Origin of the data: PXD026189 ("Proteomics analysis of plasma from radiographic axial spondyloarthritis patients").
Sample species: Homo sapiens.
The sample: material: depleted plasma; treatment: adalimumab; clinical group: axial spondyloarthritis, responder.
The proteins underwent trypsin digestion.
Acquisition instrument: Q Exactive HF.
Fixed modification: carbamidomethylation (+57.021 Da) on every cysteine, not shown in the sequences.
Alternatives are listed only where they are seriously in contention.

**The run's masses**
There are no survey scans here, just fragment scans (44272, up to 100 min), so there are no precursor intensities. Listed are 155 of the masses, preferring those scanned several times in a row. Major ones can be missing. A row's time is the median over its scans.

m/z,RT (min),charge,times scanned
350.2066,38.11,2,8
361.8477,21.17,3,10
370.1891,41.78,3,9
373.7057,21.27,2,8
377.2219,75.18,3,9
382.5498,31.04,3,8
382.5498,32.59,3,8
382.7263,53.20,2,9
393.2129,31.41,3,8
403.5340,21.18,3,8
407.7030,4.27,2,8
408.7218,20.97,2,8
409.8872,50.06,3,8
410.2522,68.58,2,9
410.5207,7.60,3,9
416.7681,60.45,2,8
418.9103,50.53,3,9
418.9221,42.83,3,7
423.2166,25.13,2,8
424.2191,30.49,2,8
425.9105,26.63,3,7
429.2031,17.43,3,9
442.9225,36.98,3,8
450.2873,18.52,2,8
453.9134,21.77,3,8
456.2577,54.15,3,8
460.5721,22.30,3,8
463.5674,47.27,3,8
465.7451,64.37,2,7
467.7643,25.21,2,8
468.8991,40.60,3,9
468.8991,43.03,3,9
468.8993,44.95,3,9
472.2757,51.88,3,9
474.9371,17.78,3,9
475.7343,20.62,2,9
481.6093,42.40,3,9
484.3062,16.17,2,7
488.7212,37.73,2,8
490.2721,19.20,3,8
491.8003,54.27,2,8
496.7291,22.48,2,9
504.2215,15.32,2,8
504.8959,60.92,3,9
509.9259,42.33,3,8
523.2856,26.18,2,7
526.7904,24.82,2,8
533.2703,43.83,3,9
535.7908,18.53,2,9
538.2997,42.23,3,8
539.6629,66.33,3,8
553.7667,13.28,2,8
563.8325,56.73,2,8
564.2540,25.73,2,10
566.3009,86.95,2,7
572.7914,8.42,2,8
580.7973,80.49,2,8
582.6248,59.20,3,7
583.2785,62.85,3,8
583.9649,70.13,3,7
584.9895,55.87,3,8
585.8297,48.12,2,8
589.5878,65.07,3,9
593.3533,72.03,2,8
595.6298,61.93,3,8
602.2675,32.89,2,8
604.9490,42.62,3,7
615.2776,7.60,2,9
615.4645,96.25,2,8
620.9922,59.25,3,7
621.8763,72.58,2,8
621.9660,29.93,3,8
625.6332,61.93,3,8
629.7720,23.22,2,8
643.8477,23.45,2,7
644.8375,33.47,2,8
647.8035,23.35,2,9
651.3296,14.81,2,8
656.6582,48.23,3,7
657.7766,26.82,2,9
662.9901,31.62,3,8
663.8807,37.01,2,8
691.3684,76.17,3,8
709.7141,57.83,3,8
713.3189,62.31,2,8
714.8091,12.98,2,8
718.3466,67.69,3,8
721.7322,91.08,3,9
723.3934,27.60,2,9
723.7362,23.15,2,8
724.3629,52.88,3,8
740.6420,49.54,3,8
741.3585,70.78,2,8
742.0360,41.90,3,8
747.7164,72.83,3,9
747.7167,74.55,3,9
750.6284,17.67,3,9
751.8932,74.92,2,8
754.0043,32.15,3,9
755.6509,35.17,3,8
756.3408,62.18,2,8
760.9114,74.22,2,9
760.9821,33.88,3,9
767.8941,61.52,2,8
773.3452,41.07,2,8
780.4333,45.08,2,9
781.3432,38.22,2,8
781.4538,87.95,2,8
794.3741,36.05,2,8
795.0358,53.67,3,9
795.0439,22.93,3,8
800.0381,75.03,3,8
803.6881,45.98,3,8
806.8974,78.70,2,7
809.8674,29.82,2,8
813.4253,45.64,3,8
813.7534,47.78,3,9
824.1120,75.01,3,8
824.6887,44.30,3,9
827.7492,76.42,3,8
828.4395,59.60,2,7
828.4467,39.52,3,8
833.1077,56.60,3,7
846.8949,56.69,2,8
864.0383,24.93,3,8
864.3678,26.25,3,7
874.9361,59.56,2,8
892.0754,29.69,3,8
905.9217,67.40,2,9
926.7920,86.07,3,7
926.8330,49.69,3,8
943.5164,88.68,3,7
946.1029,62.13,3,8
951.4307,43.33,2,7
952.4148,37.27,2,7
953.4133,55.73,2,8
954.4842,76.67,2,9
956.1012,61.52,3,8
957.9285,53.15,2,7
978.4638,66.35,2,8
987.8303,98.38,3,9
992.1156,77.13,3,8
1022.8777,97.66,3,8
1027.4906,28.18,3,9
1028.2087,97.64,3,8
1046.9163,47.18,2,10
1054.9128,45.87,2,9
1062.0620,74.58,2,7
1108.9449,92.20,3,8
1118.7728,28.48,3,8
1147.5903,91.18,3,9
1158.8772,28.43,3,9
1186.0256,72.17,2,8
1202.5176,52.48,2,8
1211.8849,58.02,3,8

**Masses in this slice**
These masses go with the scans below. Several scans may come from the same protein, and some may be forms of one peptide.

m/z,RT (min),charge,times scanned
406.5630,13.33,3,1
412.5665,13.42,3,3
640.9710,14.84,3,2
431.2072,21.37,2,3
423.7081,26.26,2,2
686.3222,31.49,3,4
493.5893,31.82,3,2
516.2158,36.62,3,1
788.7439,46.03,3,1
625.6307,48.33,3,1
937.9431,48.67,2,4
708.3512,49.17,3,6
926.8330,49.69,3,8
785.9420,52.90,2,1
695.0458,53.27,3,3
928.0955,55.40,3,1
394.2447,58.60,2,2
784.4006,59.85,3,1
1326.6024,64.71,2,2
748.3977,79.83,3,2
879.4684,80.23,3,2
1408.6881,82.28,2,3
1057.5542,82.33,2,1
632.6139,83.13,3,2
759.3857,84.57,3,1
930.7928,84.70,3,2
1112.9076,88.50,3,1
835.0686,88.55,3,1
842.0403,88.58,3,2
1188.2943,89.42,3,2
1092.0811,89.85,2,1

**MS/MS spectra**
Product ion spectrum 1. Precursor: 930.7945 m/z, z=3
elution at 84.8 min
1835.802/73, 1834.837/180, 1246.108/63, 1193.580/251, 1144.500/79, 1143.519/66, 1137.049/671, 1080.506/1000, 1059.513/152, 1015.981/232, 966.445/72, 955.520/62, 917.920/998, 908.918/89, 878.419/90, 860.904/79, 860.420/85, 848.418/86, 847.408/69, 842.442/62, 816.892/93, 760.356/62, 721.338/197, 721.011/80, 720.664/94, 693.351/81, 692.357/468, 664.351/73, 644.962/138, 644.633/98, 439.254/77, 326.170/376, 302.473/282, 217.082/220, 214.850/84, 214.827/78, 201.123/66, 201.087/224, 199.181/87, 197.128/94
Suggested sequence: YRSWVPHTFESELSDPVELLVAES, probability 0.90
Assignments: VP internal (197.128) | AE internal (201.087) | LS internal (201.123) | y2-H2O (217.082) | PVE internal (326.170) | PVEL internal (439.254) | a5 (664.351) | b5 (692.357) | b12++ (760.356) | b13++ (816.892) | b14++ (860.420) | b15-H2O++ (908.918) | b15++ (917.920) | b16++ (966.445) | b17++ (1015.981) | b18++ (1080.506) | b19++ (1137.049) | b20++ (1193.580) | b15 (1834.837)

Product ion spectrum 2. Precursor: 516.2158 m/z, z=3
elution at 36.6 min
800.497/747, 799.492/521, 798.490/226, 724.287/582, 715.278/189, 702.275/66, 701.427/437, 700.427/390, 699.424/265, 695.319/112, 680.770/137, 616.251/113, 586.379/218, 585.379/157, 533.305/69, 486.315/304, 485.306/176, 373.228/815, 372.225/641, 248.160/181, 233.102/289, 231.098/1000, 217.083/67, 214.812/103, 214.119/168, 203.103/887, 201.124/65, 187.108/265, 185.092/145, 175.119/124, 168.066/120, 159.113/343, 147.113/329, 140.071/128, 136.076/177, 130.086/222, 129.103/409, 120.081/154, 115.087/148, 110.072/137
Suggested sequence: VSEADSSNADWVTK with a calcium ion in place of two protons (+37.947 Da); the site is not settled, probability 0.40; anything else, probability 0.60
Assignments: y1-H2O (129.103) | y1-NH3 (130.086) | y1 (147.113) | a2 (159.113) | b2 (187.108) | y2 (248.160) | y4 (533.305) | y11++ (616.251) | y12++ (680.770) | y13-H2O++ (715.278) | y13++ (724.287)

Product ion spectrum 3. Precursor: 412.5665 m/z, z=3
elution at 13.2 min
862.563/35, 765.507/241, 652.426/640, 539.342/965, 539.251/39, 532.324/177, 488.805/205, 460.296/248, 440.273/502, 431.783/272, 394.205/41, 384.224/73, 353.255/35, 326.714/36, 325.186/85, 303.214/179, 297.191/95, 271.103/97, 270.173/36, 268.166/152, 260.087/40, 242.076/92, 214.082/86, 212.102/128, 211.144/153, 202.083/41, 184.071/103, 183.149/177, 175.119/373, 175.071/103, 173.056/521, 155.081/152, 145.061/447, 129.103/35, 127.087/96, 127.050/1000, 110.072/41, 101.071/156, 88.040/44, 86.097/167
Suggested sequence: GDSGGPLIVHKR, probability 0.99
Assignments: Imm-L/I (86.097) | Imm-D (88.040) | Imm-H (110.072) | GP-CO internal (127.087) | a2 (145.061) | GP internal (155.081) | b2 (173.056) | y1 (175.119) | PL-CO internal (183.149) | SGG-H2O internal (184.071) | SGG internal (202.083) | PL internal (211.144) | GGP internal (212.102) | b3-H2O (242.076) | b3 (260.087) | GPL internal (268.166) | y4++ (270.173) | y2 (303.214) | GGPL internal (325.186) | y5++ (326.714) | y7++ (431.783) | y3 (440.273) | y8++ (460.296) | y9++ (488.805) | y10++ (532.324) | y4 (539.342) | y5 (652.426) | y6 (765.507) | y7 (862.563)

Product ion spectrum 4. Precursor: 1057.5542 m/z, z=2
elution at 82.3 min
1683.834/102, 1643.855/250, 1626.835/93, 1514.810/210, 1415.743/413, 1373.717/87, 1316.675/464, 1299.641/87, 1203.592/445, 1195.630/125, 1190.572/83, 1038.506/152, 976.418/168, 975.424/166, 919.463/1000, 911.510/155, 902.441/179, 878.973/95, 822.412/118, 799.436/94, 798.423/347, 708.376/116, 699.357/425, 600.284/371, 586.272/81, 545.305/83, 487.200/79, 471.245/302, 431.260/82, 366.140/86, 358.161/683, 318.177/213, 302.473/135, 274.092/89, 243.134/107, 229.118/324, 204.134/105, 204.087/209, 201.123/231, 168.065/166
Suggested sequence: DLEIEVVLFHPNYNINGK, probability 0.99
Assignments: a2 (201.123) | y2 (204.134) | b2 (229.118) | LE internal (243.134) | y3 (318.177) | b3 (358.161) | y4 (431.260) | b4 (471.245) | y5 (545.305) | b5 (600.284) | b6 (699.357) | b7 (798.423) | y7 (822.412) | y15++ (878.973) | y8-NH3 (902.441) | b8 (911.510) | y8 (919.463) | b10 (1195.630) | y10 (1203.592) | y11-NH3 (1299.641) | y11 (1316.675) | y12 (1415.743) | y13 (1514.810) | y14-NH3 (1626.835) | y14 (1643.855) | b14 (1683.834)

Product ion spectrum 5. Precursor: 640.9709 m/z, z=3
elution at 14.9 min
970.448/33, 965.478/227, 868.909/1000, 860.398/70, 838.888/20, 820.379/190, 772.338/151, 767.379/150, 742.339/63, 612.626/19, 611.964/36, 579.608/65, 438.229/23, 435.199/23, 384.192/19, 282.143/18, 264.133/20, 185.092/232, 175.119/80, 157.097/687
Suggested sequence: SPPGVCSRDPTPEQTHR, probability 0.90
Assignments: a2 (157.097) | y1 (175.119) | b2 (185.092) | b3-H2O (264.133) | b3 (282.143) | y6++ (384.192) | b5 (438.229) | y15+++ (579.608) | y12++ (742.339) | y6 (767.379) | y14++ (820.379) | y15-NH3++ (860.398) | y15++ (868.909) | y8 (965.478)

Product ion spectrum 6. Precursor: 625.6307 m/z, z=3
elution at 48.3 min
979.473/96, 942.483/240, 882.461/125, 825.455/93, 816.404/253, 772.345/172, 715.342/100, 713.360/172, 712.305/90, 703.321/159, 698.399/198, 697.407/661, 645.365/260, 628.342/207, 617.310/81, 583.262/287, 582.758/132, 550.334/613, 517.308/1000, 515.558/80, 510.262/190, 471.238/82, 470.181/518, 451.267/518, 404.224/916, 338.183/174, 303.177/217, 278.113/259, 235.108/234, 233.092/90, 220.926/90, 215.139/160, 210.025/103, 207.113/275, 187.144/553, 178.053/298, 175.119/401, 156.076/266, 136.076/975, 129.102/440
Suggested sequence: YNSQNQSNNQFVLYR, probability 0.99
Assignments: Imm-Y (136.076) | y1 (175.119) | b2 (278.113) | y2 (338.183) | y3 (451.267) | y4 (550.334) | y5 (697.407) | y6 (825.455)

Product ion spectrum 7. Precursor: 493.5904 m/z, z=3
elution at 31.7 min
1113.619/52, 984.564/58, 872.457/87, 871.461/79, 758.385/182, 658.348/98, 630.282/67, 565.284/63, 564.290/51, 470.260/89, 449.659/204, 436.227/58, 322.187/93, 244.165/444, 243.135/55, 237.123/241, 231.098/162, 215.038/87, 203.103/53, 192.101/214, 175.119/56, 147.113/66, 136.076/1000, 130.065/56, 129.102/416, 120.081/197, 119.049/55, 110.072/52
Suggested sequence: YTTEIIKCPQ(deam)PK, probability 0.98
Assignments: y1-H2O (129.102) | Imm-Y (136.076) | y1 (147.113) | TT internal (203.103) | TE internal (231.098) | a2 (237.123) | EI internal (243.135) | y2 (244.165) | y4 (470.260) | y11++ (658.348) | y6 (758.385) | y7 (871.461) | y7 isotope (872.457)

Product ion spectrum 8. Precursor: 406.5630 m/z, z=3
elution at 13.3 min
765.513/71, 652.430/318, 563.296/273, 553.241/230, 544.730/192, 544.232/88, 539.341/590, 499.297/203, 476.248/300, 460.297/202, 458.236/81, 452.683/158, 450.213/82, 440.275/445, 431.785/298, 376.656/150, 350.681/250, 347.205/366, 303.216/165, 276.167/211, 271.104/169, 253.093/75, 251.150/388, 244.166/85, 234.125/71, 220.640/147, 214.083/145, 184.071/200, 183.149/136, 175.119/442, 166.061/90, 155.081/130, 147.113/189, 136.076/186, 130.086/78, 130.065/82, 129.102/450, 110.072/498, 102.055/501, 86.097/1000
Relative to scan 3, this peptide measures about 18.01 Da lighter. Shared peaks include scan 3's y1, y2, y3, y4, y5, y6, y7++ and y8++.
Suggested sequence: GD(-h2o)SGGPLIVHKR, probability 0.50; GDS(-h2o)GGPLIVHKR, probability 0.35; anything else, probability 0.15
Assignments (best match): Imm-L/I (86.097) | Imm-H (110.072) | GP internal (155.081) | y1 (175.119) | a3 (214.083) | y3++ (220.640) | y2 (303.216) | y7++ (431.785) | y3 (440.275) | b10++ (458.236) | y8++ (460.297) | y4 (539.341) | y5 (652.430) | y6 (765.513)

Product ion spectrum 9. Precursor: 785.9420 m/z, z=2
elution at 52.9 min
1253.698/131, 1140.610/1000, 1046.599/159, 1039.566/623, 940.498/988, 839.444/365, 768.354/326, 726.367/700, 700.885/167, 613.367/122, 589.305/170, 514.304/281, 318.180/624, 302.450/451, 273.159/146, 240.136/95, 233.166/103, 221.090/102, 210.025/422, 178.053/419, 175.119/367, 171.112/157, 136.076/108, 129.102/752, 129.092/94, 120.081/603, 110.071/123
Suggested sequence: VAFLTVTLHQGGATR, probability 0.99
Assignments: Imm-H (110.071) | Imm-F (120.081) | b2 (171.112) | y1 (175.119) | b3 (318.180) | b5-H2O (514.304) | y6 (589.305) | b6-H2O (613.367) | y13++ (700.885) | y7 (726.367) | y8 (839.444) | y9 (940.498) | y10 (1039.566) | y11 (1140.610) | y12 (1253.698)

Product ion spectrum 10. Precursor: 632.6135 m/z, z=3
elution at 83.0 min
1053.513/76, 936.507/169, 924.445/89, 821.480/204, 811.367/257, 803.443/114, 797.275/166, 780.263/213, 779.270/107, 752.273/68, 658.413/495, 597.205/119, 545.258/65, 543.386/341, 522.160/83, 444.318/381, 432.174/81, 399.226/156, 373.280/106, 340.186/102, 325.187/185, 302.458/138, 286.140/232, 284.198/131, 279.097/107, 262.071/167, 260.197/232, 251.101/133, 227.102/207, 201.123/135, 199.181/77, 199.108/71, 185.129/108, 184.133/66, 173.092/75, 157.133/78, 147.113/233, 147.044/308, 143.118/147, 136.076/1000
Suggested sequence: EAGIPEFYDYDVALIK plus an iron(III) ion in place of three protons (+52.911 Da), site not determined, probability 0.90
Assignments: Imm-Y (136.076) | y1 (147.113) | AL-CO internal (157.133) | a2 (173.092) | AL internal (185.129) | YD-CO internal (251.101) | y2 (260.197) | YD internal (279.097) | VAL internal (284.198) | DVA internal (286.140) | y3 (373.280) | DVAL internal (399.226) | y4 (444.318) | y5 (543.386) | y6 (658.413) | b7 (797.275) | y7 (821.480) | y8 (936.507)

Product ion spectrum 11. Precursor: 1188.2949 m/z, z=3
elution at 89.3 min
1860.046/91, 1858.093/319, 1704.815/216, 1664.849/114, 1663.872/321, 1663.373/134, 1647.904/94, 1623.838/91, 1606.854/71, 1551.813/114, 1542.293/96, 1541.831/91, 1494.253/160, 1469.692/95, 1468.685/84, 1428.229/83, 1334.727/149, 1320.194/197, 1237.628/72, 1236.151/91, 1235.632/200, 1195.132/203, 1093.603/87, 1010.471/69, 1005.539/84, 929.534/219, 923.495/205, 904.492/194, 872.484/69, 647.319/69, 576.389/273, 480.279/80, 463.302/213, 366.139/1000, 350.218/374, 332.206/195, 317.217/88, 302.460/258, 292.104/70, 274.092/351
Suggested sequence: HVIILMTDGLHNMGGDPITVIDEIRDLLYIGK picked at isotope +1, probability 0.80; HVIILMTDGLHN(deam)MGGDPITVIDEIRDLLYIGK, probability 0.05
Assignments (best match): y3 (317.217) | b3-H2O (332.206) | b3 (350.218) | b4 (463.302) | y4 (480.279) | b5 (576.389) | b8 (923.495) | y16++ (929.534) | b10 (1093.603) | y24++ (1320.194) | y11 (1334.727) | y26++ (1428.229) | y30++ (1663.373) | y30++ isotope (1663.872) | b16 (1704.815)

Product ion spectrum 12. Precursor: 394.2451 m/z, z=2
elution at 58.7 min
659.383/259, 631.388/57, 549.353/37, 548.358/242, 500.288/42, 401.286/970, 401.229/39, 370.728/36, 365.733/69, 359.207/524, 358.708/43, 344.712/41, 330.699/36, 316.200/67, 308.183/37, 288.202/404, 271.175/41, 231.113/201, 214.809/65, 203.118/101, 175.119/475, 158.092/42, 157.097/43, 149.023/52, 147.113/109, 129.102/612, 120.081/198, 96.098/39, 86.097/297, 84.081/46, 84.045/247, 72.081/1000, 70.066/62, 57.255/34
Suggested sequence: GVT(-h2o)FLLR, probability 0.90
Assignments: Imm-V (72.081) | Imm-L/I (86.097) | Imm-F (120.081) | a2 (129.102) | b2 (157.097) | y1-NH3 (158.092) | y1 (175.119) | T(-h2o)F-CO internal (203.118) | T(-h2o)F internal (231.113) | y2-NH3 (271.175) | y2 (288.202) | y5++ (316.200) | y6++ (365.733) | y3 (401.286) | b5 (500.288) | y4 (548.358) | y5 (631.388)

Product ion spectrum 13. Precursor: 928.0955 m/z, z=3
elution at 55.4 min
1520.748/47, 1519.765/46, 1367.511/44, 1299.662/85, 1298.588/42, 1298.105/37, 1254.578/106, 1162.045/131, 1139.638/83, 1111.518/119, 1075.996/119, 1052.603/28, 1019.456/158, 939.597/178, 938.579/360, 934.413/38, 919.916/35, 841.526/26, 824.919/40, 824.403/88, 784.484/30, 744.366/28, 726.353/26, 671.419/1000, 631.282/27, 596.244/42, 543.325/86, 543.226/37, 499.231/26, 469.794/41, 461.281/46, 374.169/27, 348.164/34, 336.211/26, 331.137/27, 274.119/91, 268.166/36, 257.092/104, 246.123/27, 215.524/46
Suggested sequence: WSGQTAICDN(deam)GAGYCSNPGIPIGTRK picked at isotope +1, probability 0.90
Assignments: a2 (246.123) | PGI internal (268.166) | b2 (274.119) | b3 (331.137) | y6++ (336.211) | SGQT internal (374.169) | y4 (461.281) | y9++ (469.794) | b5-NH3 (543.226) | b6 (631.282) | y6 (671.419) | b7-H2O (726.353) | b7 (744.366) | y16++ (824.403) | y8 (841.526) | y9 (938.579) | y19++ (1019.456) | y10 (1052.603) | y20++ (1075.996) | y21++ (1111.518) | y11 (1139.638) | y22++ (1162.045) | y24++ (1254.578) | y25++ (1298.105) | y12 (1299.662) | y14 (1519.765)

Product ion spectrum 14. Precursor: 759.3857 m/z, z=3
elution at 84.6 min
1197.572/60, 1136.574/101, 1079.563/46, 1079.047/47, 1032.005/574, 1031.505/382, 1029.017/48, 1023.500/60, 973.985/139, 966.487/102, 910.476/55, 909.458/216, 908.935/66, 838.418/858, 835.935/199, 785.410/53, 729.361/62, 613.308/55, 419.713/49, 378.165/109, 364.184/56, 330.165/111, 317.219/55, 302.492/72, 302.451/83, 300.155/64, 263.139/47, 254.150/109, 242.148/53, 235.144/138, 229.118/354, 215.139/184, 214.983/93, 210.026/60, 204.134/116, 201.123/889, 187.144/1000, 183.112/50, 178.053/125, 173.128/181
Suggested sequence: unidentified

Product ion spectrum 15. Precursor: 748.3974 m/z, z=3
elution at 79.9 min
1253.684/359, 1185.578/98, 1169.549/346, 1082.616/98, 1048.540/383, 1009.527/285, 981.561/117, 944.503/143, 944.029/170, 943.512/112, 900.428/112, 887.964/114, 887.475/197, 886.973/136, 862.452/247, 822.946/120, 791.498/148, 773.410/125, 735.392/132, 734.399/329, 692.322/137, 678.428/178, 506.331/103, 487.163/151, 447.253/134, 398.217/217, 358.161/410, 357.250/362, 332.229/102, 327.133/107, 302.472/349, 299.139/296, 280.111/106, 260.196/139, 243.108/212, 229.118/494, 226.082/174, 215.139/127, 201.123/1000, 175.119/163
Relative to scan 4, this peptide measures about 129.08 Da heavier. The peaks in common include scan 4's b2 and b3. Moved by the same mass, divided by the ion's charge: that scan's y3 to 447.253 (y4 here), y8 to 1048.540 (y9 here), y15++ to 943.512 (y16++ here).
Suggested sequence: DLEIEVVLFHPNYNIN(deam)GKK, probability 0.85; anything else, probability 0.15
Assignments: a2 (201.123) | b2 (229.118) | y3 (332.229) | b3 (358.161) | LFH internal (398.217) | y4 (447.253) | y15++ (886.973) | y15++ isotope (887.475) | y16++ (943.512) | y9 (1048.540)

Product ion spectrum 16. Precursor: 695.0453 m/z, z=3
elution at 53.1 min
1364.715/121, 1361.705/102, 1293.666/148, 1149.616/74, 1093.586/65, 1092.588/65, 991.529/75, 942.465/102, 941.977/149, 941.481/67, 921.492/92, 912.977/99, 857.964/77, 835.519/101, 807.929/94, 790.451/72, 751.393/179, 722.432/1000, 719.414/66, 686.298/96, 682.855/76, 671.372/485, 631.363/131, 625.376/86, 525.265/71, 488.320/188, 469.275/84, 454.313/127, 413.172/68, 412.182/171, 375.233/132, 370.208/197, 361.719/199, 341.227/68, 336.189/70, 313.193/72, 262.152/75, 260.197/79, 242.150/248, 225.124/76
Suggested sequence: LQQVLHAGSGPCLPHLLSR, probability 0.99
Assignments: b2-NH3 (225.124) | b2 (242.150) | y2 (262.152) | y5++ (313.193) | y6++ (361.719) | b3 (370.208) | y3 (375.233) | b4 (469.275) | y4 (488.320) | y5 (625.376) | y13++ (682.855) | b6 (719.414) | y6 (722.432) | y14++ (751.393) | b7 (790.451) | y15++ (807.929) | y7 (835.519) | y17-NH3++ (912.977) | y17++ (921.492) | b10 (991.529) | y9 (1092.588) | y9 isotope (1093.586) | y10 (1149.616) | y12 (1293.666) | b13 (1361.705) | y13 (1364.715)

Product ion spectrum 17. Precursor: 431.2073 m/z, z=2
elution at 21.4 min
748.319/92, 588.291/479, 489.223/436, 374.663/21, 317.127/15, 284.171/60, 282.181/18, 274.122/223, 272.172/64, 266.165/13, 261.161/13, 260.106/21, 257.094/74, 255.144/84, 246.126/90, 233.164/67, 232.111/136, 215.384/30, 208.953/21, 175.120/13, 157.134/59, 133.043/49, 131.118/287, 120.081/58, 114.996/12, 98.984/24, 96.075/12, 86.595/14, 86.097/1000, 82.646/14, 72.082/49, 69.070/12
Suggested sequence: ICVGCPR, probability 0.99
Assignments: Imm-V (72.082) | Imm-L/I (86.097) | Imm-C(cam) (133.043) | y1 (175.120) | CV-CO internal (232.111) | a2 (246.126) | y2-NH3 (255.144) | CV internal (260.106) | y2 (272.172) | b2 (274.122) | CVG internal (317.127) | y6++ (374.663) | y4 (489.223) | y5 (588.291) | y6 (748.319)

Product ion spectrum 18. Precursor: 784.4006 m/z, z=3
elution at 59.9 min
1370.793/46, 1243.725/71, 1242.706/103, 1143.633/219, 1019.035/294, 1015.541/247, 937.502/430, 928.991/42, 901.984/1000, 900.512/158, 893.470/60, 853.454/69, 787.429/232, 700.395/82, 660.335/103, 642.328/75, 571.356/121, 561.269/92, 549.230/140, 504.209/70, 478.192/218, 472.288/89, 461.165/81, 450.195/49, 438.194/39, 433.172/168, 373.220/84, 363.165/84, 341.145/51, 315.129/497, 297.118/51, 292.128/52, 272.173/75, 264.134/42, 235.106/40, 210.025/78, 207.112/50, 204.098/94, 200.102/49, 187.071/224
Suggested sequence: DAQYAPGYDKVKDISEVVTPR, probability 0.99
Assignments: b2 (187.071) | AQ internal (200.102) | YA-CO internal (207.112) | YA internal (235.106) | QY-CO internal (264.134) | y2 (272.173) | QY internal (292.128) | b3-H2O (297.118) | b3 (315.129) | AQY internal (363.165) | y3 (373.220) | PGYD internal (433.172) | a4 (450.195) | b4-NH3 (461.165) | y4 (472.288) | b4 (478.192) | b5 (549.230) | PGYDK internal (561.269) | y5 (571.356) | PGYDKV internal (660.335) | y6 (700.395) | y7 (787.429) | y15++ (853.454) | y16-NH3++ (893.470) | y8 (900.512) | y16++ (901.984) | y17-NH3++ (928.991) | y17++ (937.502) | y9 (1015.541) | y18++ (1019.035) | y10 (1143.633) | y11 (1242.706) | y12 (1370.793)

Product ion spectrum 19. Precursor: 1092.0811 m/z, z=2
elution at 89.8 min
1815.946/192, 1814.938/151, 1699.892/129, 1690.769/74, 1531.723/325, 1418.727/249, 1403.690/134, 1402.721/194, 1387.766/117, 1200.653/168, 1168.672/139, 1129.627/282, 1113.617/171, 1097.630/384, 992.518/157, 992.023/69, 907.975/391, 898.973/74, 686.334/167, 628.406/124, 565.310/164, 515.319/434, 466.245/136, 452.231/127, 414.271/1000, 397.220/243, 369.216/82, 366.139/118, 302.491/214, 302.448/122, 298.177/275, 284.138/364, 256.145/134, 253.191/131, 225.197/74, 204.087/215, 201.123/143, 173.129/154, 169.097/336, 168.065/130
Suggested sequence: SLPAPWLSM(diox)APVSWITPGLK, probability 0.35; anything else, probability 0.65
Assignments: PA internal (169.097) | a2 (173.129) | b2 (201.123) | PW-CO internal (256.145) | PW internal (284.138) | b3 (298.177) | b4 (369.216) | y4 (414.271) | PAPW internal (452.231) | y5 (515.319) | PAPWL internal (565.310) | y6 (628.406) | y16-H2O++ (898.973) | y16++ (907.975) | y18++ (992.023) | y18++ isotope (992.518) | y10 (1097.630) | y11 (1168.672) | y13 (1418.727) | y15-H2O (1699.892) | y16 (1814.938) | y16 isotope (1815.946)

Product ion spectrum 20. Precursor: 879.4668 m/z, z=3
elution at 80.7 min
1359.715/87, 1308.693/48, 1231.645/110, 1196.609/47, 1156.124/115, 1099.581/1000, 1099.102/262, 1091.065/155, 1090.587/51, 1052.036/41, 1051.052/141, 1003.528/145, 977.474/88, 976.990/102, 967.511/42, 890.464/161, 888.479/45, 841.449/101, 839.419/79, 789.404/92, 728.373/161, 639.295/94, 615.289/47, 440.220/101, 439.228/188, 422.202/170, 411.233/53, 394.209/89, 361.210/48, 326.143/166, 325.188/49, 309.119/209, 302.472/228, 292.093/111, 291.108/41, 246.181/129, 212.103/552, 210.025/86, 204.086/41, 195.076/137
Suggested sequence: NPNLPPETVDSLKN(deam)ILTSNNIDVK, probability 0.85; anything else, probability 0.15
Assignments: b2-NH3 (195.076) | b2 (212.103) | y2 (246.181) | b3-NH3 (309.119) | PNL internal (325.188) | b3 (326.143) | y3 (361.210) | a4 (411.233) | b4-NH3 (422.202) | b4 (439.228) | PPETVD internal (639.295) | y7 (789.404) | y23+++ (841.449) | y8 (890.464) | y9 (1003.528) | y19++ (1051.052) | y20-H2O++ (1090.587) | y20-NH3++ (1091.065) | y20++ (1099.581) | y21++ (1156.124) | y11 (1231.645)

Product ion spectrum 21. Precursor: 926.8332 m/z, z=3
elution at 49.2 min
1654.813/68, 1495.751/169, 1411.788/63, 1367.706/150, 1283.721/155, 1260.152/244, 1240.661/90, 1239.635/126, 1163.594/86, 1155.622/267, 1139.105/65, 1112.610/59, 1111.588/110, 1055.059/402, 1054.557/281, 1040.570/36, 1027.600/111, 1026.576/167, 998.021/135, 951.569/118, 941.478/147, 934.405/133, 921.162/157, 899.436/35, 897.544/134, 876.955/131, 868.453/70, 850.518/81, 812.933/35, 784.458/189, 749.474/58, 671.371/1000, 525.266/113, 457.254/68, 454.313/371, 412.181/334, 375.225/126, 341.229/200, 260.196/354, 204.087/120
Suggested sequence: ALRLPPTTTCQQQKEELLPAQDIK, probability 0.99
Assignments: y2 (260.196) | b3 (341.229) | y3 (375.225) | PAQD internal (412.181) | b4 (454.313) | PAQDI internal (525.266) | y6 (671.371) | b7 (749.474) | y7 (784.458) | b8 (850.518) | b15-NH3++ (868.453) | b15++ (876.955) | y8 (897.544) | precursor-NH3+++ (921.162) | b16++ (941.478) | b9 (951.569) | b17++ (998.021) | y9 (1026.576) | b18++ (1054.557) | b18++ isotope (1055.059) | b10 (1111.588) | y10 (1155.622) | b11 (1239.635) | b22++ (1260.152) | y11 (1283.721) | b12 (1367.706) | y12 (1411.788) | b13 (1495.751)

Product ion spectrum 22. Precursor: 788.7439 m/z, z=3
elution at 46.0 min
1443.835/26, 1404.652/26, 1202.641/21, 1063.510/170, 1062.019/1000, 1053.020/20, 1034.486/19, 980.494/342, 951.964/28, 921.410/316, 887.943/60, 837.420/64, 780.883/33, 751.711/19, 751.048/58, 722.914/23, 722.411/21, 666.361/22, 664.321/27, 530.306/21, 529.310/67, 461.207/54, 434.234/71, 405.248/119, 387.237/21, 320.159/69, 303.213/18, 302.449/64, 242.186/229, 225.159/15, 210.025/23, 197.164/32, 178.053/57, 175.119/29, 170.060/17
Suggested sequence: LKYGQTIRPICLPCTEGTTR, probability 0.99
Assignments: y1 (175.119) | b2-NH3 (225.159) | b2 (242.186) | b3-H2O (387.237) | b3 (405.248) | y4 (434.234) | y8++ (461.207) | b9++ (529.310) | y6 (664.321) | b12++ (722.411) | b12++ isotope (722.914) | y19+++ (751.048) | y13++ (780.883) | y14++ (837.420) | y15++ (887.943) | y8 (921.410) | y16++ (951.964) | y17++ (980.494) | y9 (1034.486) | y18-H2O++ (1053.020) | y18++ (1062.019) | y12 (1404.652) | b12 (1443.835)

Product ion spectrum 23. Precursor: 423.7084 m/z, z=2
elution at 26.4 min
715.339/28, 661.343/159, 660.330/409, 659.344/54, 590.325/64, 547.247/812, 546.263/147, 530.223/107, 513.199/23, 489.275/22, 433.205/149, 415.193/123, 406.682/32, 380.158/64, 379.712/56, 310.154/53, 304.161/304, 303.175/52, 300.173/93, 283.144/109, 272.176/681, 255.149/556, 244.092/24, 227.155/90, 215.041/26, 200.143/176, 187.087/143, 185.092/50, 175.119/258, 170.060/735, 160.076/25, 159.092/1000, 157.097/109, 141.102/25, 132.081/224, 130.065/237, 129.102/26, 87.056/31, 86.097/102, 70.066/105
Suggested sequence: WIADGQ(deam)R, probability 0.90
Assignments: Imm-L/I (86.097) | Imm-W (159.092) | y1 (175.119) | ADG internal (244.092) | a2 (272.176) | b2 (300.173) | y2 (304.161) | precursor-NH3++ (415.193) | y5-NH3 (530.223) | y5 (547.247) | y6 (660.330)

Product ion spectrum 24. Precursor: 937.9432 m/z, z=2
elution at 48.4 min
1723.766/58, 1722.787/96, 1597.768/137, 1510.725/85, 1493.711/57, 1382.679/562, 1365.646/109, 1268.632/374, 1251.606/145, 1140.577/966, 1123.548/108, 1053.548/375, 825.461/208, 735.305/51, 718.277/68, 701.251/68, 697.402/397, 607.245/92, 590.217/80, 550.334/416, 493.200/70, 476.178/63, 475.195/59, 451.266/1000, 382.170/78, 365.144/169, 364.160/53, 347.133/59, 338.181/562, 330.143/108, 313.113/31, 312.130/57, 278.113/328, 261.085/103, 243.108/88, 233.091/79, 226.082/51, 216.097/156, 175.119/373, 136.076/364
The same neutral mass as scan 6, in a different charge state and at about the same time. Shared peaks include scan 6's b2, y1, y2, y3, y4, y5 and y6.
Suggested sequence: YNSQNQSNNQFVLYR, probability 0.99
Assignments: Imm-Y (136.076) | y1 (175.119) | SQ internal (216.097) | QN internal (243.108) | b2-NH3 (261.085) | b2 (278.113) | NSQ-H2O internal (312.130) | NSQ internal (330.143) | y2 (338.181) | b3-H2O (347.133) | b3 (365.144) | y3 (451.266) | b4-H2O (475.195) | b4-NH3 (476.178) | b4 (493.200) | y4 (550.334) | b5-NH3 (590.217) | b5 (607.245) | y5 (697.402) | b6-NH3 (718.277) | b6 (735.305) | y6 (825.461) | y8 (1053.548) | y9-NH3 (1123.548) | y9 (1140.577) | y10-NH3 (1251.606) | y10 (1268.632) | y11-NH3 (1365.646) | y11 (1382.679) | y12-NH3 (1493.711) | y12 (1510.725) | y13 (1597.768)

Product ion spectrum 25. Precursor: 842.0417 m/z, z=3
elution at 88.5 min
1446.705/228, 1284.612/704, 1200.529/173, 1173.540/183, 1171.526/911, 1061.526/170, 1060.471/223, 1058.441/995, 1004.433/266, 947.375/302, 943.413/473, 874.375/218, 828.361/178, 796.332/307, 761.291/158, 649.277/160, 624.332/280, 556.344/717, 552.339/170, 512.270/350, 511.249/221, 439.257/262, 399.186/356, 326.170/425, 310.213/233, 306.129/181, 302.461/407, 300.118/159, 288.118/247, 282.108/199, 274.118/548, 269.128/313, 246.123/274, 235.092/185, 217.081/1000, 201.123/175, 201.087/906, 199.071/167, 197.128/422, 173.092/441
Suggested sequence: SWVPHTFESELSDPVELLVAES with an iron(III) ion in place of three protons (+52.911 Da) (unlocalised), probability 0.40; anything else, probability 0.60
Assignments: y2-H2O (217.081) | y2 (235.092) | a2 (246.123) | b2 (274.118) | y3-H2O (288.118) | y3 (306.129) | PVE internal (326.170) | PVEL internal (439.257) | PVELL internal (552.339) | b16++ (947.375) | b18++ (1060.471) | b10 (1200.529)

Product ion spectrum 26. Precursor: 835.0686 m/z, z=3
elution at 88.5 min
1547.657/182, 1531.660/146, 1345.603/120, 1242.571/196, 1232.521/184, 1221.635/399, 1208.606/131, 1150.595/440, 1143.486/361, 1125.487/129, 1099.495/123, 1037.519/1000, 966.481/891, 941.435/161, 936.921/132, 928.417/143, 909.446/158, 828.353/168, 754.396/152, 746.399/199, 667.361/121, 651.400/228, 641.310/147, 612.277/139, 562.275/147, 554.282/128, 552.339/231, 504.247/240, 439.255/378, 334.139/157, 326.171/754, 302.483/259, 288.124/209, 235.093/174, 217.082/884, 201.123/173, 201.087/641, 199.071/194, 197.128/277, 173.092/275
Suggested sequence: SW(diox)VPHTFESELSDPVELLVAES, probability 0.35; anything else, probability 0.65
Assignments: y2-H2O (217.082) | y2 (235.093) | b16++ (936.921) | b10 (1232.521) | b11 (1345.603) | b13 (1547.657)

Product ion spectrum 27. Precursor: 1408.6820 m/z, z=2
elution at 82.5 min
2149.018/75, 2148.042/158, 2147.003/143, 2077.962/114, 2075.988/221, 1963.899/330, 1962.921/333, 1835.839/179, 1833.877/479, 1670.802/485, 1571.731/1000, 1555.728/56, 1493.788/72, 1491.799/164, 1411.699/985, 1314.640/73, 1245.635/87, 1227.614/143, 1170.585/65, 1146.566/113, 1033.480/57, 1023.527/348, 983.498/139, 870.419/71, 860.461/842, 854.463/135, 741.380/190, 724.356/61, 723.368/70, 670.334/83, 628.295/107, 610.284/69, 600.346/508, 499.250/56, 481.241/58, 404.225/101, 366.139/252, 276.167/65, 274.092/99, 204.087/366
Suggested sequence: LLQ(deam)EGQALEYVCPSGFYPYPVQTR, probability 0.55; LLQEGQ(deam)ALEYVCPSGFYPYPVQTR, probability 0.35
Assignments (best match): y2 (276.167) | y3 (404.225) | y5 (600.346) | b6 (670.334) | b7-H2O (723.368) | b7-NH3 (724.356) | b7 (741.380) | b8 (854.463) | y7 (860.461) | b9 (983.498) | y8 (1023.527) | b10 (1146.566) | y9 (1170.585) | y10 (1227.614) | b11 (1245.635) | y11 (1314.640) | y12 (1411.699) | y13 (1571.731) | y14 (1670.802) | y15 (1833.877) | y16 (1962.921) | y17 (2075.988) | y18 (2147.003)

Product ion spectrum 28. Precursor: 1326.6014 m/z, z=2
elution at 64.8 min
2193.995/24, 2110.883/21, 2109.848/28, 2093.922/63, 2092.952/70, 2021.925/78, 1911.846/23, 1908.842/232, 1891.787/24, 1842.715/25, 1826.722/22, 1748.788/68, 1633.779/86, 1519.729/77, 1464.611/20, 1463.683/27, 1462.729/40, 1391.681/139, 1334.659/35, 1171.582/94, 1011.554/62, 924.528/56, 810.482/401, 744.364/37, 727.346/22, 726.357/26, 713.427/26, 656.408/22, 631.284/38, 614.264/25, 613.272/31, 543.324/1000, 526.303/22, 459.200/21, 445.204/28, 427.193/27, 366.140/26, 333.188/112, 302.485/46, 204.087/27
Suggested sequence: WSGQTAICDNGAGYCSNPGIPIGTR, probability 0.99
Assignments: y3 (333.188) | b4 (459.200) | y5-NH3 (526.303) | y5 (543.324) | b6-H2O (613.272) | b6-NH3 (614.264) | b6 (631.284) | y6 (656.408) | y7 (713.427) | b7-H2O (726.357) | b7-NH3 (727.346) | b7 (744.364) | y8 (810.482) | y9 (924.528) | y10 (1011.554) | y11 (1171.582) | y12 (1334.659) | y13 (1391.681) | y14 (1462.729) | b14-NH3 (1464.611) | y15 (1519.729) | y16 (1633.779) | y17 (1748.788) | b17 (1842.715) | y18-NH3 (1891.787) | y18 (1908.842) | y19 (2021.925) | y20 (2092.952) | b20 (2109.848) | y21 (2193.995)

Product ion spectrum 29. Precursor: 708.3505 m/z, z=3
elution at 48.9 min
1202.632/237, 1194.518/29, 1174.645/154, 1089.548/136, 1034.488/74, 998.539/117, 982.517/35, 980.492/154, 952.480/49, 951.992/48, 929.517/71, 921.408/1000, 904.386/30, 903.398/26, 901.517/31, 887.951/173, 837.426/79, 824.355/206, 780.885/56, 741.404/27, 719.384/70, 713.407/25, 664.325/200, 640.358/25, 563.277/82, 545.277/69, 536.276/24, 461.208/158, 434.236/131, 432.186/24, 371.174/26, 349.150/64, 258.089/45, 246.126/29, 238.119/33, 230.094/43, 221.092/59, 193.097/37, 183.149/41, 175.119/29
Against scan 22, this peptide measures about 241.18 Da lighter. Recurring here: that scan's y4, y6, y8, y8++, y9, y14++, y15++ and y17++. Moved by the same mass: that scan's b12 to 1202.632 (b10 here).
Suggested sequence: YGQTIRPICLPCTEGTTR, probability 0.99
Assignments: y1 (175.119) | a2 (193.097) | b2 (221.092) | PC-CO internal (230.094) | PC internal (258.089) | b3 (349.150) | PIC internal (371.174) | b4-H2O (432.186) | y4 (434.236) | y8++ (461.208) | b9-H2O++ (536.276) | b9++ (545.277) | b5 (563.277) | y6 (664.325) | b6 (719.384) | b13++ (780.885) | y7 (824.355) | y14++ (837.426) | y15++ (887.951) | y8-H2O (903.398) | y8-NH3 (904.386) | y8 (921.408) | b8 (929.517) | y17++ (980.492) | y9 (1034.488) | b9 (1089.548) | a10 (1174.645) | y10 (1194.518) | b10 (1202.632)

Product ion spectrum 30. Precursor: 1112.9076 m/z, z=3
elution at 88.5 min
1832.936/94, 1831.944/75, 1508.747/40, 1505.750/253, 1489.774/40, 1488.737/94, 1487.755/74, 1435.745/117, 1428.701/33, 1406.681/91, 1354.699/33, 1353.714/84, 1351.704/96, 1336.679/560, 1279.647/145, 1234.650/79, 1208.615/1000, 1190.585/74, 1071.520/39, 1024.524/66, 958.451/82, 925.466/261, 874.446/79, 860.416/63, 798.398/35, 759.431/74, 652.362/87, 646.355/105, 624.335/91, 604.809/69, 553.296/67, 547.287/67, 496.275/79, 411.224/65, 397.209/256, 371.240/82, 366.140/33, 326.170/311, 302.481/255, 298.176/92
Suggested sequence: FGSALAVLDFNVDGVPDLAVGAPSVGSEQLTYK, probability 0.90
Assignments: PDL internal (326.170) | PDLA internal (397.209) | y3 (411.224) | PDLAV internal (496.275) | b6 (547.287) | PDLAVG internal (553.296) | y11++ (604.809) | b7 (646.355) | y5 (652.362) | b8 (759.431) | y8 (925.466) | y9 (1024.524) | y11-H2O (1190.585) | y11 (1208.615) | b12 (1234.650) | y12 (1279.647) | y13 (1336.679) | b14 (1406.681) | y14 (1435.745) | y29++ (1487.755) | b15-NH3 (1488.737) | y15-NH3 (1489.774) | b15 (1505.750) | y18 (1831.944) | y18 isotope (1832.936)

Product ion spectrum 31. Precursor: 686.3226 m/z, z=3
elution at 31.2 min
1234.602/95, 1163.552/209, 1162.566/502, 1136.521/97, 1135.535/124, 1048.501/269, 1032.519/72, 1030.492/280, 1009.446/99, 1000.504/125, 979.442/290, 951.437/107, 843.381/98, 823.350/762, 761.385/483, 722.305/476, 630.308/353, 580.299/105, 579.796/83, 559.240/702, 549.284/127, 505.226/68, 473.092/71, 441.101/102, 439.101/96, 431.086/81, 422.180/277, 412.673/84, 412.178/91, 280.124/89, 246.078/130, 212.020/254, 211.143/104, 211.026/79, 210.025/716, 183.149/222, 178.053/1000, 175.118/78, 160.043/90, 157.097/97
Suggested sequence: VGSQYRLEDSVTYHCSR, probability 0.99
Assignments: b2 (157.097) | y1 (175.118) | y4++ (280.124) | y6++ (412.178) | y3 (422.180) | y8++ (505.226) | y4 (559.240) | y5 (722.305) | y6 (823.350) | y13++ (843.381) | y16++ (979.442) | y8 (1009.446) | b9-H2O (1030.492) | b9 (1048.501) | b10 (1135.535) | b11 (1234.602)

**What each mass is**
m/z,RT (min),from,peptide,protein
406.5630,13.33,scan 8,GD(-h2o)SGGPLIVHKR (site uncertain),CFB
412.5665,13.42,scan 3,GDSGGPLIVHKR,CFB
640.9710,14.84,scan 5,SPPGVCSRDPTPEQTHR,SERPINF2
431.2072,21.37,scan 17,ICVGCPR,KNG1
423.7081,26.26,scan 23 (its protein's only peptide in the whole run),WIADGQ(deam)R,TRMT11 (rests on one peptide)
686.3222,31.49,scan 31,VGSQYRLEDSVTYHCSR,CFB
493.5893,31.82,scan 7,YTTEIIKCPQ(deam)PK,C1R
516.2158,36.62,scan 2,VSEADSSNADWVTK + a calcium ion in place of two protons (+37.947 Da) (site open) (only a guess),"CFB, if the peptide is right"
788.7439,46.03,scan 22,LKYGQTIRPICLPCTEGTTR,CFB
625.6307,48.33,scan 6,YNSQNQSNNQFVLYR,KNG1
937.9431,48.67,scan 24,YNSQNQSNNQFVLYR,KNG1
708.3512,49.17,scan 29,YGQTIRPICLPCTEGTTR,CFB
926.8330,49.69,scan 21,ALRLPPTTTCQQQKEELLPAQDIK,CFB
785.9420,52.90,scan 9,VAFLTVTLHQGGATR,GPLD1
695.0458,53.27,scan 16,LQQVLHAGSGPCLPHLLSR,SERPINF2
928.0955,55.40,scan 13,WSGQTAICDN(deam)GAGYCSNPGIPIGTRK picked at isotope +1,CFB
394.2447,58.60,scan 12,GVT(-h2o)FLLR,A1BG
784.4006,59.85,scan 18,DAQYAPGYDKVKDISEVVTPR,CFB
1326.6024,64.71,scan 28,WSGQTAICDNGAGYCSNPGIPIGTR,CFB
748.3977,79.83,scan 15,DLEIEVVLFHPNYNIN(deam)GKK,CFB
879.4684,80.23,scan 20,NPNLPPETVDSLKN(deam)ILTSNNIDVK,APOD
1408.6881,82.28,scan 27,LLQ(deam)EGQALEYVCPSGFYPYPVQTR (site uncertain),CFB
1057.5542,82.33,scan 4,DLEIEVVLFHPNYNINGK,CFB
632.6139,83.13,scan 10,EAGIPEFYDYDVALIK with an iron(III) ion in place of three protons (+52.911 Da); the site is not settled,CFB
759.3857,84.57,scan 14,not assigned,-
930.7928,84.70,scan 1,YRSWVPHTFESELSDPVELLVAES,A1BG
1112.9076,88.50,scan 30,FGSALAVLDFNVDGVPDLAVGAPSVGSEQLTYK,GPLD1
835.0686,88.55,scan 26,SW(diox)VPHTFESELSDPVELLVAES (only a guess),"A1BG, if the peptide is right"
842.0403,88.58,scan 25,"SWVPHTFESELSDPVELLVAES, carrying an iron(III) ion in place of three protons (+52.911 Da) at an undetermined site (only a guess)","A1BG, if the peptide is right"
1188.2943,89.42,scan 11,HVIILMTDGLHNMGGDPITVIDEIRDLLYIGK picked at isotope +1 (uncertain),CFB
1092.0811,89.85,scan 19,SLPAPWLSM(diox)APVSWITPGLK (only a guess),"A1BG, if the peptide is right"

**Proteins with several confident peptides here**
- Scans 1 and 12: 2 peptides of Alpha-1B-glycoprotein (A1BG, P04217). These scans cover residues 145-151 and 472-495 of its 495 residues. Scans 19, 25 and 26 may belong here too.
- Scans 3, 4, 8, 10, 11, 13, 15, 18, 21, 22, 27, 28, 29 and 31: 13 peptides of Complement factor B (CFB, P00751). These scans cover residues 51-74, 151-193, 382-413, 547-581, 586-629, 659-679 and 697-708 of its 764 residues. Scan 2 may belong here too.
- Scans 5 and 16: 2 peptides of Alpha-2-antiplasmin (SERPINF2, P08697). These scans cover residues 65-81 and 132-150 of its 491 residues.
- Scans 6, 17 and 24: 2 peptides of Kininogen-1 (KNG1, P01042). These scans cover residues 44-58 and 263-269 of its 644 residues.
- Scans 9 and 30: 2 peptides of Phosphatidylinositol-glycan-specific phospholipase D (GPLD1, P80108). These scans cover residues 450-482 and 679-693 of its 840 residues.